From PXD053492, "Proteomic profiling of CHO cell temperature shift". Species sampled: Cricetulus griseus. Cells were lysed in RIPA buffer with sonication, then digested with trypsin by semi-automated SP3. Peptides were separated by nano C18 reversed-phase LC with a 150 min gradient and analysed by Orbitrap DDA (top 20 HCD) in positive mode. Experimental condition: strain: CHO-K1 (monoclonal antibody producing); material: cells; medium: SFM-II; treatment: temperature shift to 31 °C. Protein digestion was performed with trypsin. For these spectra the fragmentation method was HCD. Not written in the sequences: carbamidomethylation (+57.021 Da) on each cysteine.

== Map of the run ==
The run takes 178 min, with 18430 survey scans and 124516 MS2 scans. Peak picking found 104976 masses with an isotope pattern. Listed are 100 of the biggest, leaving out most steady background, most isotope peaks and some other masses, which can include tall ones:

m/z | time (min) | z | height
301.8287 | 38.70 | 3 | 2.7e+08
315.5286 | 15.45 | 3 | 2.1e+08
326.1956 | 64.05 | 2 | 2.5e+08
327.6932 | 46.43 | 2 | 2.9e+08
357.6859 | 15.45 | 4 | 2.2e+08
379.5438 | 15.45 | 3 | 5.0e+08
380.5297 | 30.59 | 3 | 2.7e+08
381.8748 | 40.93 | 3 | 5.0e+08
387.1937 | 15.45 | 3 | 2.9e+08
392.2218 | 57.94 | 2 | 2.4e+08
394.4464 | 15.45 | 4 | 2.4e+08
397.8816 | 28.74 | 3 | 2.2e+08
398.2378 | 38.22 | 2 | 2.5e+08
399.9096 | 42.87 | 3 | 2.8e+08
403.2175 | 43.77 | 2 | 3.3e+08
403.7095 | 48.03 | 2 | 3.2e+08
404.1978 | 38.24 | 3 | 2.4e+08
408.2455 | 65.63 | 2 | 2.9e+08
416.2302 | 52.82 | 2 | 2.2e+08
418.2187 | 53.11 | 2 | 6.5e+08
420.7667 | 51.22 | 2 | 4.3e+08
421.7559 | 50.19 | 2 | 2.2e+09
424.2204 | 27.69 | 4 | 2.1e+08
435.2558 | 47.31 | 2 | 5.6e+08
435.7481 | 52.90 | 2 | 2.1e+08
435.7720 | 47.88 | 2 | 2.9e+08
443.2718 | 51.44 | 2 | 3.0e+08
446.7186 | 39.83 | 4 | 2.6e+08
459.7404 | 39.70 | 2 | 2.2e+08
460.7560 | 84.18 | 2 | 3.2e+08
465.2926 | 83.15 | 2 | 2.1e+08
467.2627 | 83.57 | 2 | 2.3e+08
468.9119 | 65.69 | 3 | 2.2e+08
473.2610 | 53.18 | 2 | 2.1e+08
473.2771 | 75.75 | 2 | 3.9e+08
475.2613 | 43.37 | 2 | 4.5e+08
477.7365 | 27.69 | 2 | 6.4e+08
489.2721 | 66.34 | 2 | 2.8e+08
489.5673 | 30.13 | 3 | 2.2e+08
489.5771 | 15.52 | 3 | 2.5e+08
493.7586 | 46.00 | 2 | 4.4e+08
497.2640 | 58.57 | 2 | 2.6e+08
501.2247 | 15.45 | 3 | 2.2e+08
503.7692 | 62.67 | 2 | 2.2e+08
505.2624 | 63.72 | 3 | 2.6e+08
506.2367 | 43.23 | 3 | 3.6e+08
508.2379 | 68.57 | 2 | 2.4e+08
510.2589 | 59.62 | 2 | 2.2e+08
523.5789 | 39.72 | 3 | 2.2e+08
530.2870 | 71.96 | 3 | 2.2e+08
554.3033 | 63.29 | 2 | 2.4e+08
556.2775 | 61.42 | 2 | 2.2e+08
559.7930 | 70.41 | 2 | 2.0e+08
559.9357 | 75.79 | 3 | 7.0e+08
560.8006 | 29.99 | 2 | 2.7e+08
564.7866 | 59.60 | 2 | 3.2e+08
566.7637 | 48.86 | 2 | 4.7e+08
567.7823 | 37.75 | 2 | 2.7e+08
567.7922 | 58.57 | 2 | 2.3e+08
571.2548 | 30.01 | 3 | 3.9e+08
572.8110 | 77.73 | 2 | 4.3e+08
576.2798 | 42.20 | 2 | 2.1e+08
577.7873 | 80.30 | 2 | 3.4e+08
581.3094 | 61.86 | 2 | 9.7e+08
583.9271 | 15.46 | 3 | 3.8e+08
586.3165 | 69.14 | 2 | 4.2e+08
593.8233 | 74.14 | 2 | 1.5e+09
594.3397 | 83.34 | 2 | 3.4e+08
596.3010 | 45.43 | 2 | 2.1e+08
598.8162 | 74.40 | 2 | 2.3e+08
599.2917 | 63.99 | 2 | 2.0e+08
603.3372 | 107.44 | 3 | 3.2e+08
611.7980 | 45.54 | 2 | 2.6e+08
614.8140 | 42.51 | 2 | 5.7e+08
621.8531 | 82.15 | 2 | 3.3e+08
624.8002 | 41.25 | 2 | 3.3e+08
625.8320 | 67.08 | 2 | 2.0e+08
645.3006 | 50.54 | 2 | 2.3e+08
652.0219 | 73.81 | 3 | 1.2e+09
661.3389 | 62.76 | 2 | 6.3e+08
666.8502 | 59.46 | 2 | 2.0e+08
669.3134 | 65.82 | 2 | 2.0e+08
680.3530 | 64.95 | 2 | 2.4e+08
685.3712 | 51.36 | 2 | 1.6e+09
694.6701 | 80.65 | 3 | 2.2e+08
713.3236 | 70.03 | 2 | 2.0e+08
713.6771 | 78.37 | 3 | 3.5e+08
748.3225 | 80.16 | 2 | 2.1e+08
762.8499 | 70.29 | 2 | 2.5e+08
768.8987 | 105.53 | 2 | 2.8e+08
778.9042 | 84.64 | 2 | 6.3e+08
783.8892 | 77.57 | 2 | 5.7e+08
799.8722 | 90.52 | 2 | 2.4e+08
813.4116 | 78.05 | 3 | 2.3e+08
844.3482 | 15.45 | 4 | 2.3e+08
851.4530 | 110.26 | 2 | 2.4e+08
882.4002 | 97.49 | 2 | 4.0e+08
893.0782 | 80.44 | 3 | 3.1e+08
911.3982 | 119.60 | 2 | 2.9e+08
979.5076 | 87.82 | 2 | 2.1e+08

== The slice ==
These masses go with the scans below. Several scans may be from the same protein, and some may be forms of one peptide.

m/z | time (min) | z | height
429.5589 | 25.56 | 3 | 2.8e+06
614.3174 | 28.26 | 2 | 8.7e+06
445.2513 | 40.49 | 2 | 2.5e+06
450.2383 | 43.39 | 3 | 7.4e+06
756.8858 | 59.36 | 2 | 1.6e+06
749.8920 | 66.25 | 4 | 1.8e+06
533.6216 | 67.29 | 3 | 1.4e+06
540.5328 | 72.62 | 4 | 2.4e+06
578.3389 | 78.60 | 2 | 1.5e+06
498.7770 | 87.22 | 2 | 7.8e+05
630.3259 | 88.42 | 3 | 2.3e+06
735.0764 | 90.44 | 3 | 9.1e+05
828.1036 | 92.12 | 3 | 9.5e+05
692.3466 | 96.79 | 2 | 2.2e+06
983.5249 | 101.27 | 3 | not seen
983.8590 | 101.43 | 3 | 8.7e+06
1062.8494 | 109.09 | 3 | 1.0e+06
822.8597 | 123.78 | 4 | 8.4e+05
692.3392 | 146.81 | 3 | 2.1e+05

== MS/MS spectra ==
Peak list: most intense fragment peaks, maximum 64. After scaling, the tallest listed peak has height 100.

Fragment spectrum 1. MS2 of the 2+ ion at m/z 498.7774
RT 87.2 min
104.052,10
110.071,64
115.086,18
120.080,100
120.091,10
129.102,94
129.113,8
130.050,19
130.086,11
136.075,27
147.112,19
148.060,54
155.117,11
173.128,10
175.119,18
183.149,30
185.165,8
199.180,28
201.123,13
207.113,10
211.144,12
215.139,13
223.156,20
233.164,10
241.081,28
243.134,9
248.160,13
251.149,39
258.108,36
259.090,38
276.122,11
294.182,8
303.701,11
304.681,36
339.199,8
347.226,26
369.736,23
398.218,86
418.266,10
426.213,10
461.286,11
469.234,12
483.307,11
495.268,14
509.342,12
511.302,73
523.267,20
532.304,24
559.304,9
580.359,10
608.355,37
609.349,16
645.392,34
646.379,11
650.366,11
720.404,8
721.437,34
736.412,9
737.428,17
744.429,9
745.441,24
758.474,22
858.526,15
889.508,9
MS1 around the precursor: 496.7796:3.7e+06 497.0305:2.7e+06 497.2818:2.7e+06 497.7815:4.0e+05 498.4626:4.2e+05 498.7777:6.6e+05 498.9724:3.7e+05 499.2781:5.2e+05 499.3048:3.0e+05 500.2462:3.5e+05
Peak labels: 110.071 is imm H; 120.080 is imm F; 130.050 is y1-H2O; 148.060 is y1; 183.149 is int(LP-CO); 211.144 is int(LP); 223.156 is int(HL-CO); 233.164 is a2; 251.149 is int(HL); 258.108 is y2-H2O; 259.090 is y2-NH3; 276.122 is y2; 304.681 is b5(2+); 339.199 is int(PLQ); 398.218 is b3; 461.286 is int(HLPL); 469.234 is y4-NH3; 483.307 is a4; 495.268 is int(FHLP); 511.302 is b4; 580.359 is a5; 608.355 is b5; 721.437 is b6
Best hit: IFHLPLQE
Est. probability: 0.98
Other possibilities: none
Source protein: Multifunctional protein CAD (I79_002575, G3GXT2)

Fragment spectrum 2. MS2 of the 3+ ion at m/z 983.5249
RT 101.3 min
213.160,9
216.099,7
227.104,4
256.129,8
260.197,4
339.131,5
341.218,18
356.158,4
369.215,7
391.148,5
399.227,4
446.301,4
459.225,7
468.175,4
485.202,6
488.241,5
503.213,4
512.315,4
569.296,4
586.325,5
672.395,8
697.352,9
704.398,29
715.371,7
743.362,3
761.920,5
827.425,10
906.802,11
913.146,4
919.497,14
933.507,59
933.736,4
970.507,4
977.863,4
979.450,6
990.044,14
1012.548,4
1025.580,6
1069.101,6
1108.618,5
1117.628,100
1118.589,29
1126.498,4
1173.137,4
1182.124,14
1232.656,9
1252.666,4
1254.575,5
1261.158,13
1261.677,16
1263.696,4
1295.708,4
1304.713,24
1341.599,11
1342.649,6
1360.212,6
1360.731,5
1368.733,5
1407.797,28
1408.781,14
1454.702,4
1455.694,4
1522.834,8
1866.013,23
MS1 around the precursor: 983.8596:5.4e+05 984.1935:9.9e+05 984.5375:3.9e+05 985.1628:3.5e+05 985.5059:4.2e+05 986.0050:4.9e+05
Peak labels: 213.160 is b2; 216.099 is int(QS); 227.104 is int(EP); 256.129 is int(PSA); 260.197 is y2; 341.218 is b3; 369.215 is int(PSAL); 446.301 is y4; 459.225 is int(PFVD); 569.296 is b6-NH3; 586.325 is b6; 672.395 is y6; 697.352 is b7-H2O; 704.398 is y13(2+); 715.371 is b7; 761.920 is y14(2+); 933.507 is y17(2+); 977.863 is parent-NH3(3+); 990.044 is y18(2+); 1025.580 is y19(2+); 1069.101 is y20(2+); 1108.618 is y21-H2O(2+); 1117.628 is y21(2+); 1173.137 is y22-H2O(2+); 1182.124 is y22(2+); 1232.656 is y23(2+); 1252.666 is y24-NH3(2+); 1261.158 is y24(2+); 1360.212 is y26-NH3(2+); 1368.733 is y26(2+); 1407.797 is y13; 1522.834 is y14; 1866.013 is y17
Best hit: LVQSGTEPSALPFVDPNSRPLAPEVSIK
Est. probability: 0.99
Other possibilities: none
Source protein: Multifunctional protein CAD (I79_002575, G3GXT2)

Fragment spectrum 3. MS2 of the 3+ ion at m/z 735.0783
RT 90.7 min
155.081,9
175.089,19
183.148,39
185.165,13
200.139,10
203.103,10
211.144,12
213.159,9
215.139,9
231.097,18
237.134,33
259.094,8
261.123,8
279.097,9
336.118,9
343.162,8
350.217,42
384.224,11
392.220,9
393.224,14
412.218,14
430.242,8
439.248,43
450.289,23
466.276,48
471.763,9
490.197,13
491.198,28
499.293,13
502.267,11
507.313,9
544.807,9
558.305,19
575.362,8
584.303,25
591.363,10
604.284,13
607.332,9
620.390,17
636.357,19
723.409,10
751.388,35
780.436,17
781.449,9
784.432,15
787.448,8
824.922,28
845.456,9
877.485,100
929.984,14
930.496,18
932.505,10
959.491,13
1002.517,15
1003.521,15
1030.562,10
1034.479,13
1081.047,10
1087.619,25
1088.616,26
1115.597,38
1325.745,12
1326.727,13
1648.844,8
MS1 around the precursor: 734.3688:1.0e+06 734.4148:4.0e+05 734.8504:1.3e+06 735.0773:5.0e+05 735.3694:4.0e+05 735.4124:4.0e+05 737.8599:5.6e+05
Peak labels: 185.165 is a2; 213.159 is b2; 412.218 is int(PGSGL); 430.242 is y9-H2O(2+); 439.248 is y9(2+); 466.276 is y4; 558.305 is b10(2+); 591.363 is b5; 723.409 is y7; 751.388 is b6; 780.436 is y8; 877.485 is y9; 1002.517 is b9; 1003.521 is b9 iso1; 1087.619 is y11; 1088.616 is y11 iso1; 1115.597 is b10; 1325.745 is b12
Best hit: LVQHLCPPGLPIPGSGLPPPR via the M+1 peak
Est. probability: 0.90
Other possibilities: none
Source protein: Multifunctional protein CAD (I79_002575, G3GXT2)

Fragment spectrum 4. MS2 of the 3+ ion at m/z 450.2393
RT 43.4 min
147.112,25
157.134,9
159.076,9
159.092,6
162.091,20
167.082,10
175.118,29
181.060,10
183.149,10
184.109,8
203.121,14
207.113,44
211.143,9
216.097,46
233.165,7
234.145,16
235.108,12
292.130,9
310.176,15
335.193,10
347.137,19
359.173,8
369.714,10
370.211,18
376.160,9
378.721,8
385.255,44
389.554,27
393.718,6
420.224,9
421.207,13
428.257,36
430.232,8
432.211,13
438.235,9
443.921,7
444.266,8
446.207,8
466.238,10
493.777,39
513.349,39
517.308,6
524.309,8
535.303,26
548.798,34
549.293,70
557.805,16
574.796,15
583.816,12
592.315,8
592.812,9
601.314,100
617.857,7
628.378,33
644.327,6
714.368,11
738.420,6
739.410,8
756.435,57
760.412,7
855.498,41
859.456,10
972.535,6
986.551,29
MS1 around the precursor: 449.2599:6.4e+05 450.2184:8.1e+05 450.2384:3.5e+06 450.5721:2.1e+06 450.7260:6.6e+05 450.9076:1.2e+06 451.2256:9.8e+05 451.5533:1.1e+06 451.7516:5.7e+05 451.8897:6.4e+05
Peak labels: 175.118 is y1; 183.149 is int(PL-CO); 207.113 is a2; 211.143 is int(PL); 216.097 is int(SQ); 235.108 is b2; 347.137 is int(SQM); 359.173 is int(QMV); 369.714 is y6-H2O(2+); 370.211 is y6-NH3(2+); 378.721 is y6(2+); 385.255 is y3; 428.257 is y7(2+); 446.207 is int(SQMV); 493.777 is y8(2+); 513.349 is y4; 548.798 is y9-H2O(2+); 549.293 is y9-NH3(2+); 557.805 is y9(2+); 592.315 is y10-H2O(2+); 592.812 is y10-NH3(2+); 601.314 is y10(2+); 628.378 is y5; 738.420 is y6-H2O; 739.410 is y6-NH3; 756.435 is y6; 855.498 is y7; 986.551 is y8
Best hit: FSQMVQDKPLR
Est. probability: 0.99
Other possibilities: none
Source protein: Coiled-coil domain-containing protein 86 (Ccdc86, G3IE01)

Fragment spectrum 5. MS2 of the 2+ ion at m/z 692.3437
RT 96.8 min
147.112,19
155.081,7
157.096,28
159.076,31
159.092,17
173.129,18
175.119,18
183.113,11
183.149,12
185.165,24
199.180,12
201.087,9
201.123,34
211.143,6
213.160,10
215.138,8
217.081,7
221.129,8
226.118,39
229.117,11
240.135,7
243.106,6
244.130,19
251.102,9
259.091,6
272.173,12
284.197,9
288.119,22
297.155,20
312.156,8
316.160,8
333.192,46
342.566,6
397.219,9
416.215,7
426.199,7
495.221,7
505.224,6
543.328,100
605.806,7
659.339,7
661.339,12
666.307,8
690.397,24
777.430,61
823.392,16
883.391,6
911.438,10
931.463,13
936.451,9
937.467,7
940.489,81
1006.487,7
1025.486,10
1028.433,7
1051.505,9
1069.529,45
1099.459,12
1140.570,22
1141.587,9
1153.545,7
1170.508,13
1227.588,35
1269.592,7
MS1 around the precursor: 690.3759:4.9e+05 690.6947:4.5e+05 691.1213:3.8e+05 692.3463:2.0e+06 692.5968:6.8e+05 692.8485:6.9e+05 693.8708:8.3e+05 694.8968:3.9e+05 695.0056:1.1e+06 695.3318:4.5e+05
Peak labels: 147.112 is y1; 157.096 is b2; 159.076 is int(SA); 159.092 is imm W; 183.149 is int(PI-CO); 201.087 is int(AE); 211.143 is int(PI); 226.118 is b3-H2O; 244.130 is b3; 251.102 is int(YS); 288.119 is int(SAE); 297.155 is b4-H2O; 316.160 is y2-NH3; 333.192 is y2; 426.199 is b5-H2O; 495.221 is int(YSFP); 543.328 is y4; 690.397 is y5; 777.430 is y6; 940.489 is y7; 1051.505 is b10; 1069.529 is y8; 1140.570 is y9; 1227.588 is y10
Best hit: GVSAEYSFPIWK
Est. probability: 0.90
Other possibilities: none
Source protein: Sorting and assembly machinery component 50 homolog (Samm50, A0A9J7JBV5)

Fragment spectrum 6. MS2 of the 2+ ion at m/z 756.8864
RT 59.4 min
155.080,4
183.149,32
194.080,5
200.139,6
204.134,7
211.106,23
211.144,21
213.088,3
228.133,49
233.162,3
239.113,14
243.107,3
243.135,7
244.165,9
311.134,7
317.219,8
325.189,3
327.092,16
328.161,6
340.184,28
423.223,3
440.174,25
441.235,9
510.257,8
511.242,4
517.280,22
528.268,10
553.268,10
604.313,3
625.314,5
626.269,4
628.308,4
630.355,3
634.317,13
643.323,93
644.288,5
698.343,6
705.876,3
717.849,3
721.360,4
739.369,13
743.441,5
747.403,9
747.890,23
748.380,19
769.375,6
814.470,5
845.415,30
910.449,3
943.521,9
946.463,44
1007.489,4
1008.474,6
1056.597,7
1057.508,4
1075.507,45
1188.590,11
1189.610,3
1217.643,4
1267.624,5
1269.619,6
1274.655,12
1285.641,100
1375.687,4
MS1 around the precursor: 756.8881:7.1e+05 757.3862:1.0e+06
Peak labels: 155.080 is int(PG); 183.149 is int(PL-CO); 200.139 is a2; 211.106 is b2-NH3; 211.144 is int(PL); 228.133 is b2; 243.135 is int(LE); 325.189 is b3; 340.184 is int(PLE); 441.235 is int(PLET); 517.280 is y4; 528.268 is int(PLETS); 604.313 is y5; 625.314 is int(PLETSP); 634.317 is y12-H2O(2+); 643.323 is y12(2+); 698.343 is y13-H2O(2+); 747.890 is parent-H2O(2+); 748.380 is parent-NH3(2+); 845.415 is y8; 946.463 is y9; 1075.507 is y10; 1188.590 is y11; 1267.624 is y12-H2O; 1285.641 is y12
Best hit: VQPLETSPGSPCLK
Est. probability: 0.99
Other possibilities: none
Source protein: Coiled-coil domain-containing protein 86 (Ccdc86, G3IE01)

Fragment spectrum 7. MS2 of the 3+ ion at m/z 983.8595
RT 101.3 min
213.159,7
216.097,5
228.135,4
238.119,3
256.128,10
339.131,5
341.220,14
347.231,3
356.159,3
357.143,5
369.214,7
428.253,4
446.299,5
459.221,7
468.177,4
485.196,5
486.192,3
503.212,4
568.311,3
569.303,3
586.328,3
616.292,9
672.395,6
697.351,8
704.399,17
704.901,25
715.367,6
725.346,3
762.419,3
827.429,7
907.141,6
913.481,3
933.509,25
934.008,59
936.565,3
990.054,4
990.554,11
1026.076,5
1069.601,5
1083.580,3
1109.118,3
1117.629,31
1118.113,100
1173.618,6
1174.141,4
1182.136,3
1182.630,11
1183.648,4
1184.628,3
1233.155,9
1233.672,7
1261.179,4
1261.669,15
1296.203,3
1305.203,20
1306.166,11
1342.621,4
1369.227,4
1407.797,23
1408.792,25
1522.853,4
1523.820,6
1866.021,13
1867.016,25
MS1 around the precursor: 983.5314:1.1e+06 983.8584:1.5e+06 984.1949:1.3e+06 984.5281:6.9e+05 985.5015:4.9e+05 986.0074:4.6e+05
Against scan 2, the neutral mass is about 1.00 Da heavier. The peaks in common include scan 2's b2, b3, b6, b7, y4 and y6. Shifted by that mass, divided by the ion's charge: that scan's y13 to 1408.792, y13(2+) to 704.901, y14 to 1523.820, y14(2+) to 762.419, y17 to 1867.016.
Peak labels: 213.159 is b2; 228.135 is int(VQ); 341.220 is b3; 347.231 is y3; 369.214 is int(PSAL); 428.253 is b4; 446.299 is y4; 568.311 is b6-H2O; 569.303 is b6-NH3; 586.328 is b6; 672.395 is y6; 697.351 is b7-H2O; 704.901 is y13(2+); 715.367 is b7; 762.419 is y14(2+); 934.008 is y17(2+); 936.565 is y9-NH3; 990.554 is y18(2+); 1026.076 is y19(2+); 1069.601 is y20(2+); 1083.580 is b11; 1109.118 is y21-H2O(2+); 1118.113 is y21(2+); 1173.618 is y22-H2O(2+); 1174.141 is y22-NH3(2+); 1182.630 is y22(2+); 1233.155 is y23(2+); 1261.669 is y24(2+); 1296.203 is y25-H2O(2+); 1305.203 is y25(2+); 1369.227 is y26(2+); 1408.792 is y13; 1523.820 is y14; 1867.016 is y17
Best hit: LVQSGTEPSALPFVDPN[+0.9840]SRPLAPEVSIK
Est. probability: 0.85
Other possibilities: another sequence or form (confidence 0.15)
Source protein: Multifunctional protein CAD (I79_002575, G3GXT2)

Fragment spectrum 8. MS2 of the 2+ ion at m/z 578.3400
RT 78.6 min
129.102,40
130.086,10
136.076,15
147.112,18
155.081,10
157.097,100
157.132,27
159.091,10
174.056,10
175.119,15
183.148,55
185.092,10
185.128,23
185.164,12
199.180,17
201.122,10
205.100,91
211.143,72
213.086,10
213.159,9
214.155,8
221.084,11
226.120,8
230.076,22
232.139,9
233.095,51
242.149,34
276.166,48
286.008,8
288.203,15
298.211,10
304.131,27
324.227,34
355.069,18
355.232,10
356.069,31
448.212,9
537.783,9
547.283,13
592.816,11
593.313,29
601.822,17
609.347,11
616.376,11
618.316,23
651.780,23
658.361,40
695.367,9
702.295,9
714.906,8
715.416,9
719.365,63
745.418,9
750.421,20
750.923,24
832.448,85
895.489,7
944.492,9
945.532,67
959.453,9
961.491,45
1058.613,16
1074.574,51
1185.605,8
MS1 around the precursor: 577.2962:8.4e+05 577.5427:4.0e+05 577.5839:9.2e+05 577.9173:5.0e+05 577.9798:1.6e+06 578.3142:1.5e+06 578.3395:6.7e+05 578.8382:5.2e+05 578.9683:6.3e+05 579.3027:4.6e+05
Peak labels: 175.119 is y1; 183.148 is a2; 211.143 is b2; 232.139 is y2; 324.227 is b3; 448.212 is y4; 547.283 is y5; 618.316 is y6; 719.365 is y7; 832.448 is y8; 945.532 is y9; 1058.613 is y10
Best hit: PLLLTAVSEGR
Est. probability: 0.99
Other possibilities: none
Source protein: Multifunctional protein CAD (I79_002575, G3GXT2)

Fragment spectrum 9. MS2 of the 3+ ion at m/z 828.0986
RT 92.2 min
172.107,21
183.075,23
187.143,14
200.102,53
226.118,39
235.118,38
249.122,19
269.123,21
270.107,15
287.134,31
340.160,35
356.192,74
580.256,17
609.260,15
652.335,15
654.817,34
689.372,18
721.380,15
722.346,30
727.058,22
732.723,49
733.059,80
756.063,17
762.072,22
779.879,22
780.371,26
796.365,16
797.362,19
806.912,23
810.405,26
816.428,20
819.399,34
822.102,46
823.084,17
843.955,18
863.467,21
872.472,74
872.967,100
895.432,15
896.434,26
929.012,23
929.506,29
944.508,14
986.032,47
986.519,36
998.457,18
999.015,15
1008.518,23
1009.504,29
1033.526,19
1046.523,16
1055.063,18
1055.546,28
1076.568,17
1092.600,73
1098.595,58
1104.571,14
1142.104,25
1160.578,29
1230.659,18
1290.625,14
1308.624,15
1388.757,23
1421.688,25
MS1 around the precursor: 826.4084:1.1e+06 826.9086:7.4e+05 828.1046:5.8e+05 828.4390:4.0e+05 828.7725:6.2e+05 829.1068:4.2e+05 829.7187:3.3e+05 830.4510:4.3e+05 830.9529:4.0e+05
Peak labels: 172.107 is a2; 183.075 is b2-NH3; 200.102 is b2; 269.123 is b3-H2O; 270.107 is b3-NH3; 287.134 is b3; 340.160 is int(PQN); 356.192 is y3; 609.260 is b6-NH3; 722.346 is b7-NH3; 732.723 is y21(3+); 733.059 is y21(3+) iso1; 822.102 is parent-H2O(3+); 843.955 is y16(2+); 863.467 is y17-H2O(2+); 872.472 is y17(2+); 872.967 is y17(2+) iso1; 929.012 is y18(2+); 929.506 is y18(2+) iso1; 986.032 is y19(2+); 999.015 is b20-NH3(2+); 1055.063 is b21-H2O(2+); 1055.546 is b21-NH3(2+); 1092.600 is y10; 1098.595 is y21(2+); 1142.104 is y22(2+)
Best hit: QASPQNLGSSGLLHPQTSPLLHSL
Est. probability: 0.90
Other possibilities: none
Source protein: Multifunctional protein CAD (I79_002575, G3GXT2)

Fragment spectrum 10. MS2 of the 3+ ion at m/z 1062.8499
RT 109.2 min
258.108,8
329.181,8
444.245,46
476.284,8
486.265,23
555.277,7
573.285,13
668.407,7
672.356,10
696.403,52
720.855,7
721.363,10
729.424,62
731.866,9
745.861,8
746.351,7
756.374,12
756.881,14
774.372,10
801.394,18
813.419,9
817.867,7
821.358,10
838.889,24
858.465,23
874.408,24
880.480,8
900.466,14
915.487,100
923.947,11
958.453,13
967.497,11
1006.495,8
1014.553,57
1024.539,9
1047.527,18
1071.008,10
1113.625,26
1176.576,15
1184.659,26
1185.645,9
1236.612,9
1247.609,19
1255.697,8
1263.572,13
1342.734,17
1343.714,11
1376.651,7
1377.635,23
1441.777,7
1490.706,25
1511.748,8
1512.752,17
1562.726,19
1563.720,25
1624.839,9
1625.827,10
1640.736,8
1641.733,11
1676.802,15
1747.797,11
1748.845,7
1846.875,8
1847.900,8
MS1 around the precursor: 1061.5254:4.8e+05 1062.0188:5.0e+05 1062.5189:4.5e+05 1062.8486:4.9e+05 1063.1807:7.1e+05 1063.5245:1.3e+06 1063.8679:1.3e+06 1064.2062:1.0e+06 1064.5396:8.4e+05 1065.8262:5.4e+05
Peak labels: 329.181 is y3-H2O; 444.245 is y4; 486.265 is b4; 555.277 is y5-H2O; 573.285 is y5; 668.407 is a6; 672.356 is y6; 696.403 is b6; 720.855 is b14(2+); 721.363 is b14(2+) iso1; 756.374 is b15(2+); 756.881 is b15(2+) iso1; 801.394 is y7; 880.480 is b8; 900.466 is y8; 1024.539 is b10; 1047.527 is y9; 1176.576 is y10; 1236.612 is b12; 1247.609 is y11; 1376.651 is y12; 1511.748 is b15; 1562.726 is y14; 1563.720 is y14 iso1; 1624.839 is b16
Best hit: RSLEPLPSSGPDFGALGEEAEFVEVEPEAK
Est. probability: 0.99
Other possibilities: none
Source protein: Sorting and assembly machinery component 50 homolog (Samm50, A0A9J7JBV5)

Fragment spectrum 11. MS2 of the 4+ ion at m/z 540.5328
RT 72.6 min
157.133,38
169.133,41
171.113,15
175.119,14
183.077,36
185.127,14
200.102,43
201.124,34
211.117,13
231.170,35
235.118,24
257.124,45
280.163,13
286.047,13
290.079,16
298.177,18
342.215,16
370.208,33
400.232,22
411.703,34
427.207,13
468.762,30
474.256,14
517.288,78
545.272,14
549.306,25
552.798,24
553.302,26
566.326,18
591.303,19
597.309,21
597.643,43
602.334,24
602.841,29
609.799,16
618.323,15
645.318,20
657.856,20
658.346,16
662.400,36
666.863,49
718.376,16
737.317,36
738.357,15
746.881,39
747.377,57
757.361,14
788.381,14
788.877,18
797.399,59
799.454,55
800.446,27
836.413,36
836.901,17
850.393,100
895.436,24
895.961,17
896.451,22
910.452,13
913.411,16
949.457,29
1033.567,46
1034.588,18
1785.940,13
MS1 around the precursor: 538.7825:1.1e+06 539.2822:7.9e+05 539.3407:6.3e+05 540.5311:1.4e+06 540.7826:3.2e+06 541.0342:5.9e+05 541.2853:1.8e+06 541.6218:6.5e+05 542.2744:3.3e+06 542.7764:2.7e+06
Peak labels: 171.113 is int(GL); 175.119 is y1; 183.077 is b2-NH3; 200.102 is b2; 201.124 is int(VT); 235.118 is int(PH); 257.124 is b3; 280.163 is int(PVT-H2O); 290.079 is int(CE); 298.177 is int(PVT); 342.215 is a4; 370.208 is b4; 400.232 is y6(2+); 468.762 is y7(2+); 517.288 is y8(2+); 549.306 is y4; 552.798 is y9(2+); 553.302 is y9(2+) iso1; 566.326 is b6; 597.309 is y15(3+); 597.643 is y15(3+) iso1; 602.334 is y10(2+); 602.841 is y10(2+) iso1; 657.856 is y11-H2O(2+); 658.346 is y11-NH3(2+); 662.400 is y5; 666.863 is y11(2+); 738.357 is y12-NH3(2+); 746.881 is y12(2+); 747.377 is y12(2+) iso1; 788.877 is y13-NH3(2+); 797.399 is y13(2+); 799.454 is y6; 1033.567 is y8
Best hit: AQGLPVTCEVAPHHLFLNR
Est. probability: 0.99
Other possibilities: none
Source protein: Multifunctional protein CAD (I79_002575, G3GXT2)

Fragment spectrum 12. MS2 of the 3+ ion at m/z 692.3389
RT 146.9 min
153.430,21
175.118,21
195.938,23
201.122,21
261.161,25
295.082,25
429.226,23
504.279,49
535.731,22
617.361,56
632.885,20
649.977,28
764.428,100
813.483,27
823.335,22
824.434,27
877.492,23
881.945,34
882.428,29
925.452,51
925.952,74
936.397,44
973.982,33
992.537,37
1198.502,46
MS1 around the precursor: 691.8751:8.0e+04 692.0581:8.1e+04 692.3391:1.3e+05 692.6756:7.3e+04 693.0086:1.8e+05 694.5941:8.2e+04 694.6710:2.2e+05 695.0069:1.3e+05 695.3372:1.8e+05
Peak labels: 175.118 is y1; 201.122 is int(TV); 261.161 is int(LF); 504.279 is y4; 617.361 is y5; 764.428 is y6; 823.335 is b8; 824.434 is y13(2+); 881.945 is y14(2+); 925.452 is y15(2+); 925.952 is y15(2+) iso1; 936.397 is b9; 973.982 is y16(2+); 992.537 is y8; 1198.502 is b11
Best hit: AGPSDMELLFDIFLETVR + a sodium ion in place of a proton (+21.982 Da) (site open)
Est. probability: 0.90
Other possibilities: none
Source protein: Multifunctional protein CAD (I79_002575, G3GXT2)

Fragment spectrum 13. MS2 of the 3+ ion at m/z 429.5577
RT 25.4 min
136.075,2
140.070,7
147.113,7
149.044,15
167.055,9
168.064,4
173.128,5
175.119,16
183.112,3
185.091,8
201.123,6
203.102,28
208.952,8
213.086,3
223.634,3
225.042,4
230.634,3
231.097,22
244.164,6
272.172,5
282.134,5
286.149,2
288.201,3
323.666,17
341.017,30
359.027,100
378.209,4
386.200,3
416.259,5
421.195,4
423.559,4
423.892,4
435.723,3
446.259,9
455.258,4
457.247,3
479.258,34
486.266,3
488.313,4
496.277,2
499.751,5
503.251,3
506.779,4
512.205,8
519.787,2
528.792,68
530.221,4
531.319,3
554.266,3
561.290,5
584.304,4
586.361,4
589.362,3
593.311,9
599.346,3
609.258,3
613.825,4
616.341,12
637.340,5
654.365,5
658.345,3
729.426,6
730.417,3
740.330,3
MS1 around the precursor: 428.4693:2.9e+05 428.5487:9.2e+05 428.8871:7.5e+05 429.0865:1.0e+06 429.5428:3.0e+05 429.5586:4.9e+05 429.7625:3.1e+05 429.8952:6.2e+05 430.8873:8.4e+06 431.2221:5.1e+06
Peak labels: 175.119 is y1; 203.102 is a2; 213.086 is b2-H2O; 231.097 is b2; 272.172 is y2; 378.209 is y6(2+); 423.559 is parent-H2O(3+); 423.892 is parent-H2O(3+) iso1; 479.258 is y8(2+); 519.787 is y9-H2O(2+); 528.792 is y9(2+); 584.304 is y10-H2O(2+); 593.311 is y10(2+); 637.340 is y5-NH3; 654.365 is y5
Best hit: TEVTTTPERPR
Est. probability: 0.99
Other possibilities: none
Source protein: Multifunctional protein CAD (I79_002575, G3GXT2)

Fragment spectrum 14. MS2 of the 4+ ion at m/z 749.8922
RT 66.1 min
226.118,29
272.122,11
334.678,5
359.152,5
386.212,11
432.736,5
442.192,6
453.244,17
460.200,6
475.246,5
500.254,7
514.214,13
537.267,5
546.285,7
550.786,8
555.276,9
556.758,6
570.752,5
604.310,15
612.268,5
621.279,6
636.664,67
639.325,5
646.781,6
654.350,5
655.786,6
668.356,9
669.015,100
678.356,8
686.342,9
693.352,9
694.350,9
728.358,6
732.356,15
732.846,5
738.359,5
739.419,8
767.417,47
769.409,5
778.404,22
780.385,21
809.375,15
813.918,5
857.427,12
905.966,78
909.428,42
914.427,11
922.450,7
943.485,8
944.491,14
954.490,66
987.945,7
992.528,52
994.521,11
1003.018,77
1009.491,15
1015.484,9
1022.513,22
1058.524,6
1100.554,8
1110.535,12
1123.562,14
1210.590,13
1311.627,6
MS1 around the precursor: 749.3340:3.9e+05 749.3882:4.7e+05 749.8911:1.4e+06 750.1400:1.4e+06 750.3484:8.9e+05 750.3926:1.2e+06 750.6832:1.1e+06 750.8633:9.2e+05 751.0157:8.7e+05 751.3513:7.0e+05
Peak labels: 226.118 is int(PQ); 334.678 is b6(2+); 432.736 is b8(2+); 453.244 is int(PQGAV); 604.310 is y17(3+); 636.664 is y18(3+); 669.015 is y19(3+); 739.419 is a7; 767.417 is b7; 778.404 is y14(2+); 813.918 is y15(2+); 905.966 is y17(2+); 954.490 is y18(2+); 992.528 is b9; 1003.018 is y19(2+); 1058.524 is y20-NH3(2+)
Best hit: KWPQGAVPQPPPSAPATTEVTTTPERPR
Est. probability: 0.90
Other possibilities: none
Source protein: Multifunctional protein CAD (I79_002575, G3GXT2)
Likely also present: FQSSHHSTDITSLDQYVER, charge 3, m/z 750.68; its peaks: 694.350 is y5; 809.375 is y6; 1009.491 is y8; 1110.535 is y9

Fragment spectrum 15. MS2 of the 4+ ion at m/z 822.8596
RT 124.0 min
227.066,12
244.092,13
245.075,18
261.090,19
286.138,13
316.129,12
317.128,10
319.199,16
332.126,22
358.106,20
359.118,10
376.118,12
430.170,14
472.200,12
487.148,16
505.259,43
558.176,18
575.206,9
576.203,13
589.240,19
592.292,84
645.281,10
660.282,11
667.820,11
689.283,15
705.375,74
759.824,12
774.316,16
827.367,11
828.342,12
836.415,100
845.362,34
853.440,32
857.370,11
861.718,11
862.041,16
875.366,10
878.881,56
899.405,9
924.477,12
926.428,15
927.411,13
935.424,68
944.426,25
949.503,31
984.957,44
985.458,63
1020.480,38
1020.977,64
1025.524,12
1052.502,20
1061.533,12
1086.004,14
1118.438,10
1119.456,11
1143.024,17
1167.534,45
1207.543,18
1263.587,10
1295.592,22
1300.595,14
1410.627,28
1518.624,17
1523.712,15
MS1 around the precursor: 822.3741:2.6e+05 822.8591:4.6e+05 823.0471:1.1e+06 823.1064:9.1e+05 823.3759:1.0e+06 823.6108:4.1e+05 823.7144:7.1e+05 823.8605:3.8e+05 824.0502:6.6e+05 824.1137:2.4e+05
Peak labels: 227.066 is b2-H2O; 244.092 is int(EN); 245.075 is b2; 261.090 is int(ME); 316.129 is int(WE); 317.128 is int(NMA); 332.126 is int(MEA); 358.106 is b3-H2O; 376.118 is b3; 430.170 is int(WEN); 487.148 is b4-H2O; 558.176 is b5-H2O; 576.203 is b5; 667.820 is y12(2+); 689.283 is b6; 836.415 is y7-NH3; 853.440 is y7; 875.366 is b7; 878.881 is y15(2+); 924.477 is y8; 926.428 is y16-H2O(2+); 935.424 is y16(2+); 984.957 is y17(2+); 985.458 is y17(2+) iso1; 1020.480 is y18(2+); 1020.977 is y18(2+) iso1; 1061.533 is y9; 1086.004 is y19(2+); 1118.438 is b9; 1143.024 is y20(2+); 1207.543 is y21(2+); 1263.587 is y11; 1300.595 is y22(2+)
Best hit: EDMEALWENMAVIDCFASDHAPHTLEEK
Est. probability: 0.99
Other possibilities: none
Source protein: Multifunctional protein CAD (I79_002575, G3GXT2)

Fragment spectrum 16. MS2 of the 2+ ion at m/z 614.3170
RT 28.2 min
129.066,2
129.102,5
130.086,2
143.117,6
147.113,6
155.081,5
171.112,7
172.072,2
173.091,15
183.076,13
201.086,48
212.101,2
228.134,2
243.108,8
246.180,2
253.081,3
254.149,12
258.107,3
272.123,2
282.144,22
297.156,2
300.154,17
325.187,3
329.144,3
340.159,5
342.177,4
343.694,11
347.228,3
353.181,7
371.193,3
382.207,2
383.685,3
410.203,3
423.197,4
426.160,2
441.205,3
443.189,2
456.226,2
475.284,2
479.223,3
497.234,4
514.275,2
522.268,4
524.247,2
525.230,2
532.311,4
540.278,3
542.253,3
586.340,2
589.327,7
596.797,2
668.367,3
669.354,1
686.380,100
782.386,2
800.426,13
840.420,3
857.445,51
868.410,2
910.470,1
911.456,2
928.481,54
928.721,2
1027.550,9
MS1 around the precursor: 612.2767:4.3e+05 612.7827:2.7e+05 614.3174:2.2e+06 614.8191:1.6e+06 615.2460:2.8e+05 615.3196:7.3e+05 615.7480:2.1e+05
Peak labels: 129.066 is int(AG); 129.102 is y1-H2O; 130.086 is y1-NH3; 143.117 is int(AV-CO); 147.113 is y1; 155.081 is int(PG); 171.112 is int(AV); 172.072 is int(GN); 173.091 is a2; 183.076 is b2-H2O; 201.086 is b2; 212.101 is int(NP); 228.134 is int(VAG); 243.108 is int(AGN); 246.180 is y2; 282.144 is b3-H2O; 300.154 is b3; 340.159 is int(AGNP); 342.177 is int(VAGN); 343.694 is y7(2+); 347.228 is y3; 353.181 is b4-H2O; 371.193 is b4; 410.203 is b5-H2O; 441.205 is int(PGGQT); 456.226 is y10-NH3(2+); 475.284 is y4; 514.275 is y11(2+); 524.247 is b6-H2O; 525.230 is b6-NH3; 532.311 is y5; 540.278 is int(PGGQTV); 542.253 is b6; 589.327 is y6; 668.367 is y7-H2O; 669.354 is y7-NH3; 686.380 is y7; 800.426 is y8; 840.420 is y9-NH3; 857.445 is y9; 910.470 is y10-H2O; 911.456 is y10-NH3; 928.481 is y10; 1027.550 is y11
Best hit: EAVAGNPGGQTVK
Est. probability: 0.99
Other possibilities: none
Source protein: Multifunctional protein CAD (I79_002575, G3GXT2)

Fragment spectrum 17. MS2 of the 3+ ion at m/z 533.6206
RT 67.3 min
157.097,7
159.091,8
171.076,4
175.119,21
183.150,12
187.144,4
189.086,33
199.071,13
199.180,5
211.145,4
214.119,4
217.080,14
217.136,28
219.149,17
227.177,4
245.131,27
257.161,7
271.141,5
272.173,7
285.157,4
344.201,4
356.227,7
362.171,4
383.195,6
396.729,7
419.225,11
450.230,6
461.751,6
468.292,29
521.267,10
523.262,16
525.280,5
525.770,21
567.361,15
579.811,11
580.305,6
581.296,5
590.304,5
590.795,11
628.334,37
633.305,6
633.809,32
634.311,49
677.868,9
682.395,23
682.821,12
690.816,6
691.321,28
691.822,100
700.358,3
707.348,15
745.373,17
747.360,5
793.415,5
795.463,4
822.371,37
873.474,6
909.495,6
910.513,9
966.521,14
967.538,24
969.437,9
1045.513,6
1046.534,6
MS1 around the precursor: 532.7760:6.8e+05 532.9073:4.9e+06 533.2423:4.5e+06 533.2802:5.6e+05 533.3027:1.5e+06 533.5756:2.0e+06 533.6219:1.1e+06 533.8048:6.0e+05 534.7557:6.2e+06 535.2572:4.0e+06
Peak labels: 175.119 is y1; 217.136 is a2; 245.131 is b2; 344.201 is b3; 419.225 is b8-NH3(2+); 523.262 is y10(2+); 579.811 is y11(2+); 628.334 is y12(2+); 677.868 is y13(2+); 745.373 is y7; 873.474 is y8; 1045.513 is y10
Best hit: MLVPIGDKPSSIADR
Est. probability: 0.99
Other possibilities: none
Source protein: Sorting and assembly machinery component 50 homolog (Samm50, A0A9J7JBV5)

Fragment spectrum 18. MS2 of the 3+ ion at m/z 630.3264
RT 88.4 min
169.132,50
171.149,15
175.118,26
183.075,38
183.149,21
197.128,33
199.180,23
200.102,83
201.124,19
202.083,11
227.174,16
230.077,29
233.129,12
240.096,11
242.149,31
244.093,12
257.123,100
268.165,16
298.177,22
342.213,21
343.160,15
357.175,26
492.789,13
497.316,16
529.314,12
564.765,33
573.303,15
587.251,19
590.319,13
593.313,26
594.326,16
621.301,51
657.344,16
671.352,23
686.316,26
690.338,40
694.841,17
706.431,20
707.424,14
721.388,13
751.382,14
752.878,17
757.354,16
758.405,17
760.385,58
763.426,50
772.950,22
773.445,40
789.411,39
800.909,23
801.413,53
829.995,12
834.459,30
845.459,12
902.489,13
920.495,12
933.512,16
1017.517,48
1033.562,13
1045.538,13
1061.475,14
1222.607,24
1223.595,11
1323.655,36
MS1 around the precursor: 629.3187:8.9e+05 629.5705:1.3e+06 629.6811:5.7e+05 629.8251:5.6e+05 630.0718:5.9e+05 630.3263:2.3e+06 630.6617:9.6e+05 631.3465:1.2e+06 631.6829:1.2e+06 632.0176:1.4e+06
Relative to scan 11, this peptide measures about 270.14 Da lighter. The peaks in common include that scan's b2 and b3. Moved by the same mass: scan 11's y6 to 529.314 (y4 here), y8 to 763.426 (y6 here).
Peak labels: 183.075 is b2-NH3; 200.102 is b2; 240.096 is b3-NH3; 257.123 is b3; 268.165 is int(GLP); 298.177 is int(PVT); 529.314 is y4; 587.251 is int(PVTCE); 686.316 is int(PVTCEV); 751.382 is y13-H2O(2+); 760.385 is y13(2+); 763.426 is y6; 834.459 is y7; 845.459 is y15(2+); 1222.607 is y10; 1223.595 is b12; 1323.655 is y11
Best hit: AQGLPVTCEVAPHHLFL
Est. probability: 0.99
Other possibilities: none
Source protein: Multifunctional protein CAD (I79_002575, G3GXT2)

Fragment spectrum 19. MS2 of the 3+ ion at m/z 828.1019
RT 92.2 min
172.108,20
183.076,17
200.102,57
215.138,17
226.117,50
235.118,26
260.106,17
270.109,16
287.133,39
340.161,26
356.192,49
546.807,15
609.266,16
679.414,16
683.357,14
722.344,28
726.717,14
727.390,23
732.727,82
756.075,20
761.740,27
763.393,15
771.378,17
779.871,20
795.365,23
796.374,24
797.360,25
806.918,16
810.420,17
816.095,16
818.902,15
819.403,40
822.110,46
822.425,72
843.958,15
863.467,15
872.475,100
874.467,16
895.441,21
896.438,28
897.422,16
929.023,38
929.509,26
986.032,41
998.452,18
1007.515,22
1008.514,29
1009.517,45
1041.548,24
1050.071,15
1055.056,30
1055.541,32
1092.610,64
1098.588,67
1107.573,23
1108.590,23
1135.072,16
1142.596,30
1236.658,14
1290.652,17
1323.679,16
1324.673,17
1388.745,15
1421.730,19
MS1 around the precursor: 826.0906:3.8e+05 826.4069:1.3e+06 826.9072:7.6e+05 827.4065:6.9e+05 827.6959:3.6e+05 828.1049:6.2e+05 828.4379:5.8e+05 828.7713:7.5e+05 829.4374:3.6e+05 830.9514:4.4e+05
The same precursor as scan 9 and at about the same time. Recurring here: that scan's y3, y10, y16(2+), y17(2+), y18(2+), y19(2+), y21(2+) and y21(3+).
Peak labels: 172.108 is a2; 183.076 is b2-NH3; 200.102 is b2; 226.117 is int(PQ); 235.118 is int(HP); 270.109 is b3-NH3; 287.133 is b3; 340.161 is int(PQN); 356.192 is y3; 546.807 is y10(2+); 609.266 is b6-NH3; 679.414 is y6; 722.344 is b7-NH3; 732.727 is y21(3+); 761.740 is y22(3+); 822.110 is parent-H2O(3+); 822.425 is parent-NH3(3+); 843.958 is y16(2+); 863.467 is y17-H2O(2+); 872.475 is y17(2+); 929.023 is y18(2+); 986.032 is y19(2+); 1007.515 is b20(2+); 1041.548 is y20-NH3(2+); 1050.071 is y20(2+); 1055.056 is b21-H2O(2+); 1055.541 is b21-NH3(2+); 1092.610 is y10; 1098.588 is y21(2+)
Best hit: QASPQNLGSSGLLHPQTSPLLHSL
Est. probability: 0.90
Other possibilities: none
Source protein: Multifunctional protein CAD (I79_002575, G3GXT2)

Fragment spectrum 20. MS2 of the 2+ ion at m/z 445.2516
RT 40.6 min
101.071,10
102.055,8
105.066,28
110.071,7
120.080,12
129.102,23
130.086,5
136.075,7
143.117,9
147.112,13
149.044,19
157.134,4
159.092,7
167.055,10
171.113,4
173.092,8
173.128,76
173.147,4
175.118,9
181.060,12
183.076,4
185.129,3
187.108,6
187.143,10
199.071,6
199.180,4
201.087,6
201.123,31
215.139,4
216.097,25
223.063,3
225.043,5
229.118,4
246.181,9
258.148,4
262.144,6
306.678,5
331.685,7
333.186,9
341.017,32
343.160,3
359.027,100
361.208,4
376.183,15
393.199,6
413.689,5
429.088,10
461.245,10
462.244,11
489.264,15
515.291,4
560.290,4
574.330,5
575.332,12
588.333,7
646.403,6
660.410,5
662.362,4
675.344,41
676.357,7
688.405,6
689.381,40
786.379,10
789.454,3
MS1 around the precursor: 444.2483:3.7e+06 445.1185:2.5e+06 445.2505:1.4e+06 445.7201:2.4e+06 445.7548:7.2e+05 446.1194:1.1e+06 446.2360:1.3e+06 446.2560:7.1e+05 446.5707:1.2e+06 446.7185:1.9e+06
Peak labels: 129.102 is y1-H2O; 130.086 is y1-NH3; 147.112 is y1; 173.128 is a2; 201.123 is b2; 216.097 is int(TGG); 246.181 is y2; 343.160 is int(GGLD); 361.208 is y3; 588.333 is y6; 689.381 is y7
Best hit: TVTGGLDVK
Est. probability: 0.99
Other possibilities: none
Source protein: Coiled-coil domain-containing protein 86 (Ccdc86, G3IE01)

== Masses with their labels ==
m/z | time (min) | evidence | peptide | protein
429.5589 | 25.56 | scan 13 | TEVTTTPERPR | Multifunctional protein CAD (G3GXT2)
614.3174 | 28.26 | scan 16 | EAVAGNPGGQTVK | Multifunctional protein CAD (G3GXT2)
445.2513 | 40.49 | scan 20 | TVTGGLDVK | Ccdc86
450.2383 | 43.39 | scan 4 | FSQMVQDKPLR | Ccdc86
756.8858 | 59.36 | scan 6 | VQPLETSPGSPCLK | Ccdc86
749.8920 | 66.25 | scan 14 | KWPQGAVPQPPPSAPATTEVTTTPERPR | Multifunctional protein CAD (G3GXT2)
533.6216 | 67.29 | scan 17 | MLVPIGDKPSSIADR | Samm50
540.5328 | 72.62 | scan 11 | AQGLPVTCEVAPHHLFLNR | Multifunctional protein CAD (G3GXT2)
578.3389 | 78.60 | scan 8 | PLLLTAVSEGR | Multifunctional protein CAD (G3GXT2)
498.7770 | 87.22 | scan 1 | IFHLPLQE | Multifunctional protein CAD (G3GXT2)
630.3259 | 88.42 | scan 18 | AQGLPVTCEVAPHHLFL | Multifunctional protein CAD (G3GXT2)
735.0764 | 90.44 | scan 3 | LVQHLCPPGLPIPGSGLPPPR via the M+1 peak | Multifunctional protein CAD (G3GXT2)
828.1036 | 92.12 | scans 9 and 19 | QASPQNLGSSGLLHPQTSPLLHSL | Multifunctional protein CAD (G3GXT2)
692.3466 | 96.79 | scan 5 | GVSAEYSFPIWK | Samm50
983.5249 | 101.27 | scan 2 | LVQSGTEPSALPFVDPNSRPLAPEVSIK | Multifunctional protein CAD (G3GXT2)
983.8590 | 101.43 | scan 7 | LVQSGTEPSALPFVDPN[+0.9840]SRPLAPEVSIK | Multifunctional protein CAD (G3GXT2)
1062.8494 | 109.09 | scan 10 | RSLEPLPSSGPDFGALGEEAEFVEVEPEAK | Samm50
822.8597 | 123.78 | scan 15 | EDMEALWENMAVIDCFASDHAPHTLEEK | Multifunctional protein CAD (G3GXT2)
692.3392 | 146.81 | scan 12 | AGPSDMELLFDIFLETVR with a sodium ion in place of a proton (+21.982 Da) (unlocalised) | Multifunctional protein CAD (G3GXT2)

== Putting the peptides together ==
- Scans 1, 2, 3, 7, 8, 9, 11, 12, 13, 14, 15, 16, 18 and 19: 12 peptides of Multifunctional protein CAD (I79_002575, G3GXT2). These scans cover residues 138-165, 341-371, 374-394, 1629-1647, 1668-1695, 1712-1722, 1739-1746, 1811-1838 and 1898-1921 of its 2225 residues.
- Scans 4, 6 and 20: 3 peptides of Coiled-coil domain-containing protein 86 (Ccdc86, G3IE01). These scans cover residues 52-65, 179-187 and 229-239 of its 335 residues.
- Scans 5, 10 and 17: 3 peptides of Sorting and assembly machinery component 50 homolog (Samm50, A0A9J7JBV5). These scans cover residues 7-36, 210-221 and 322-336 of its 469 residues.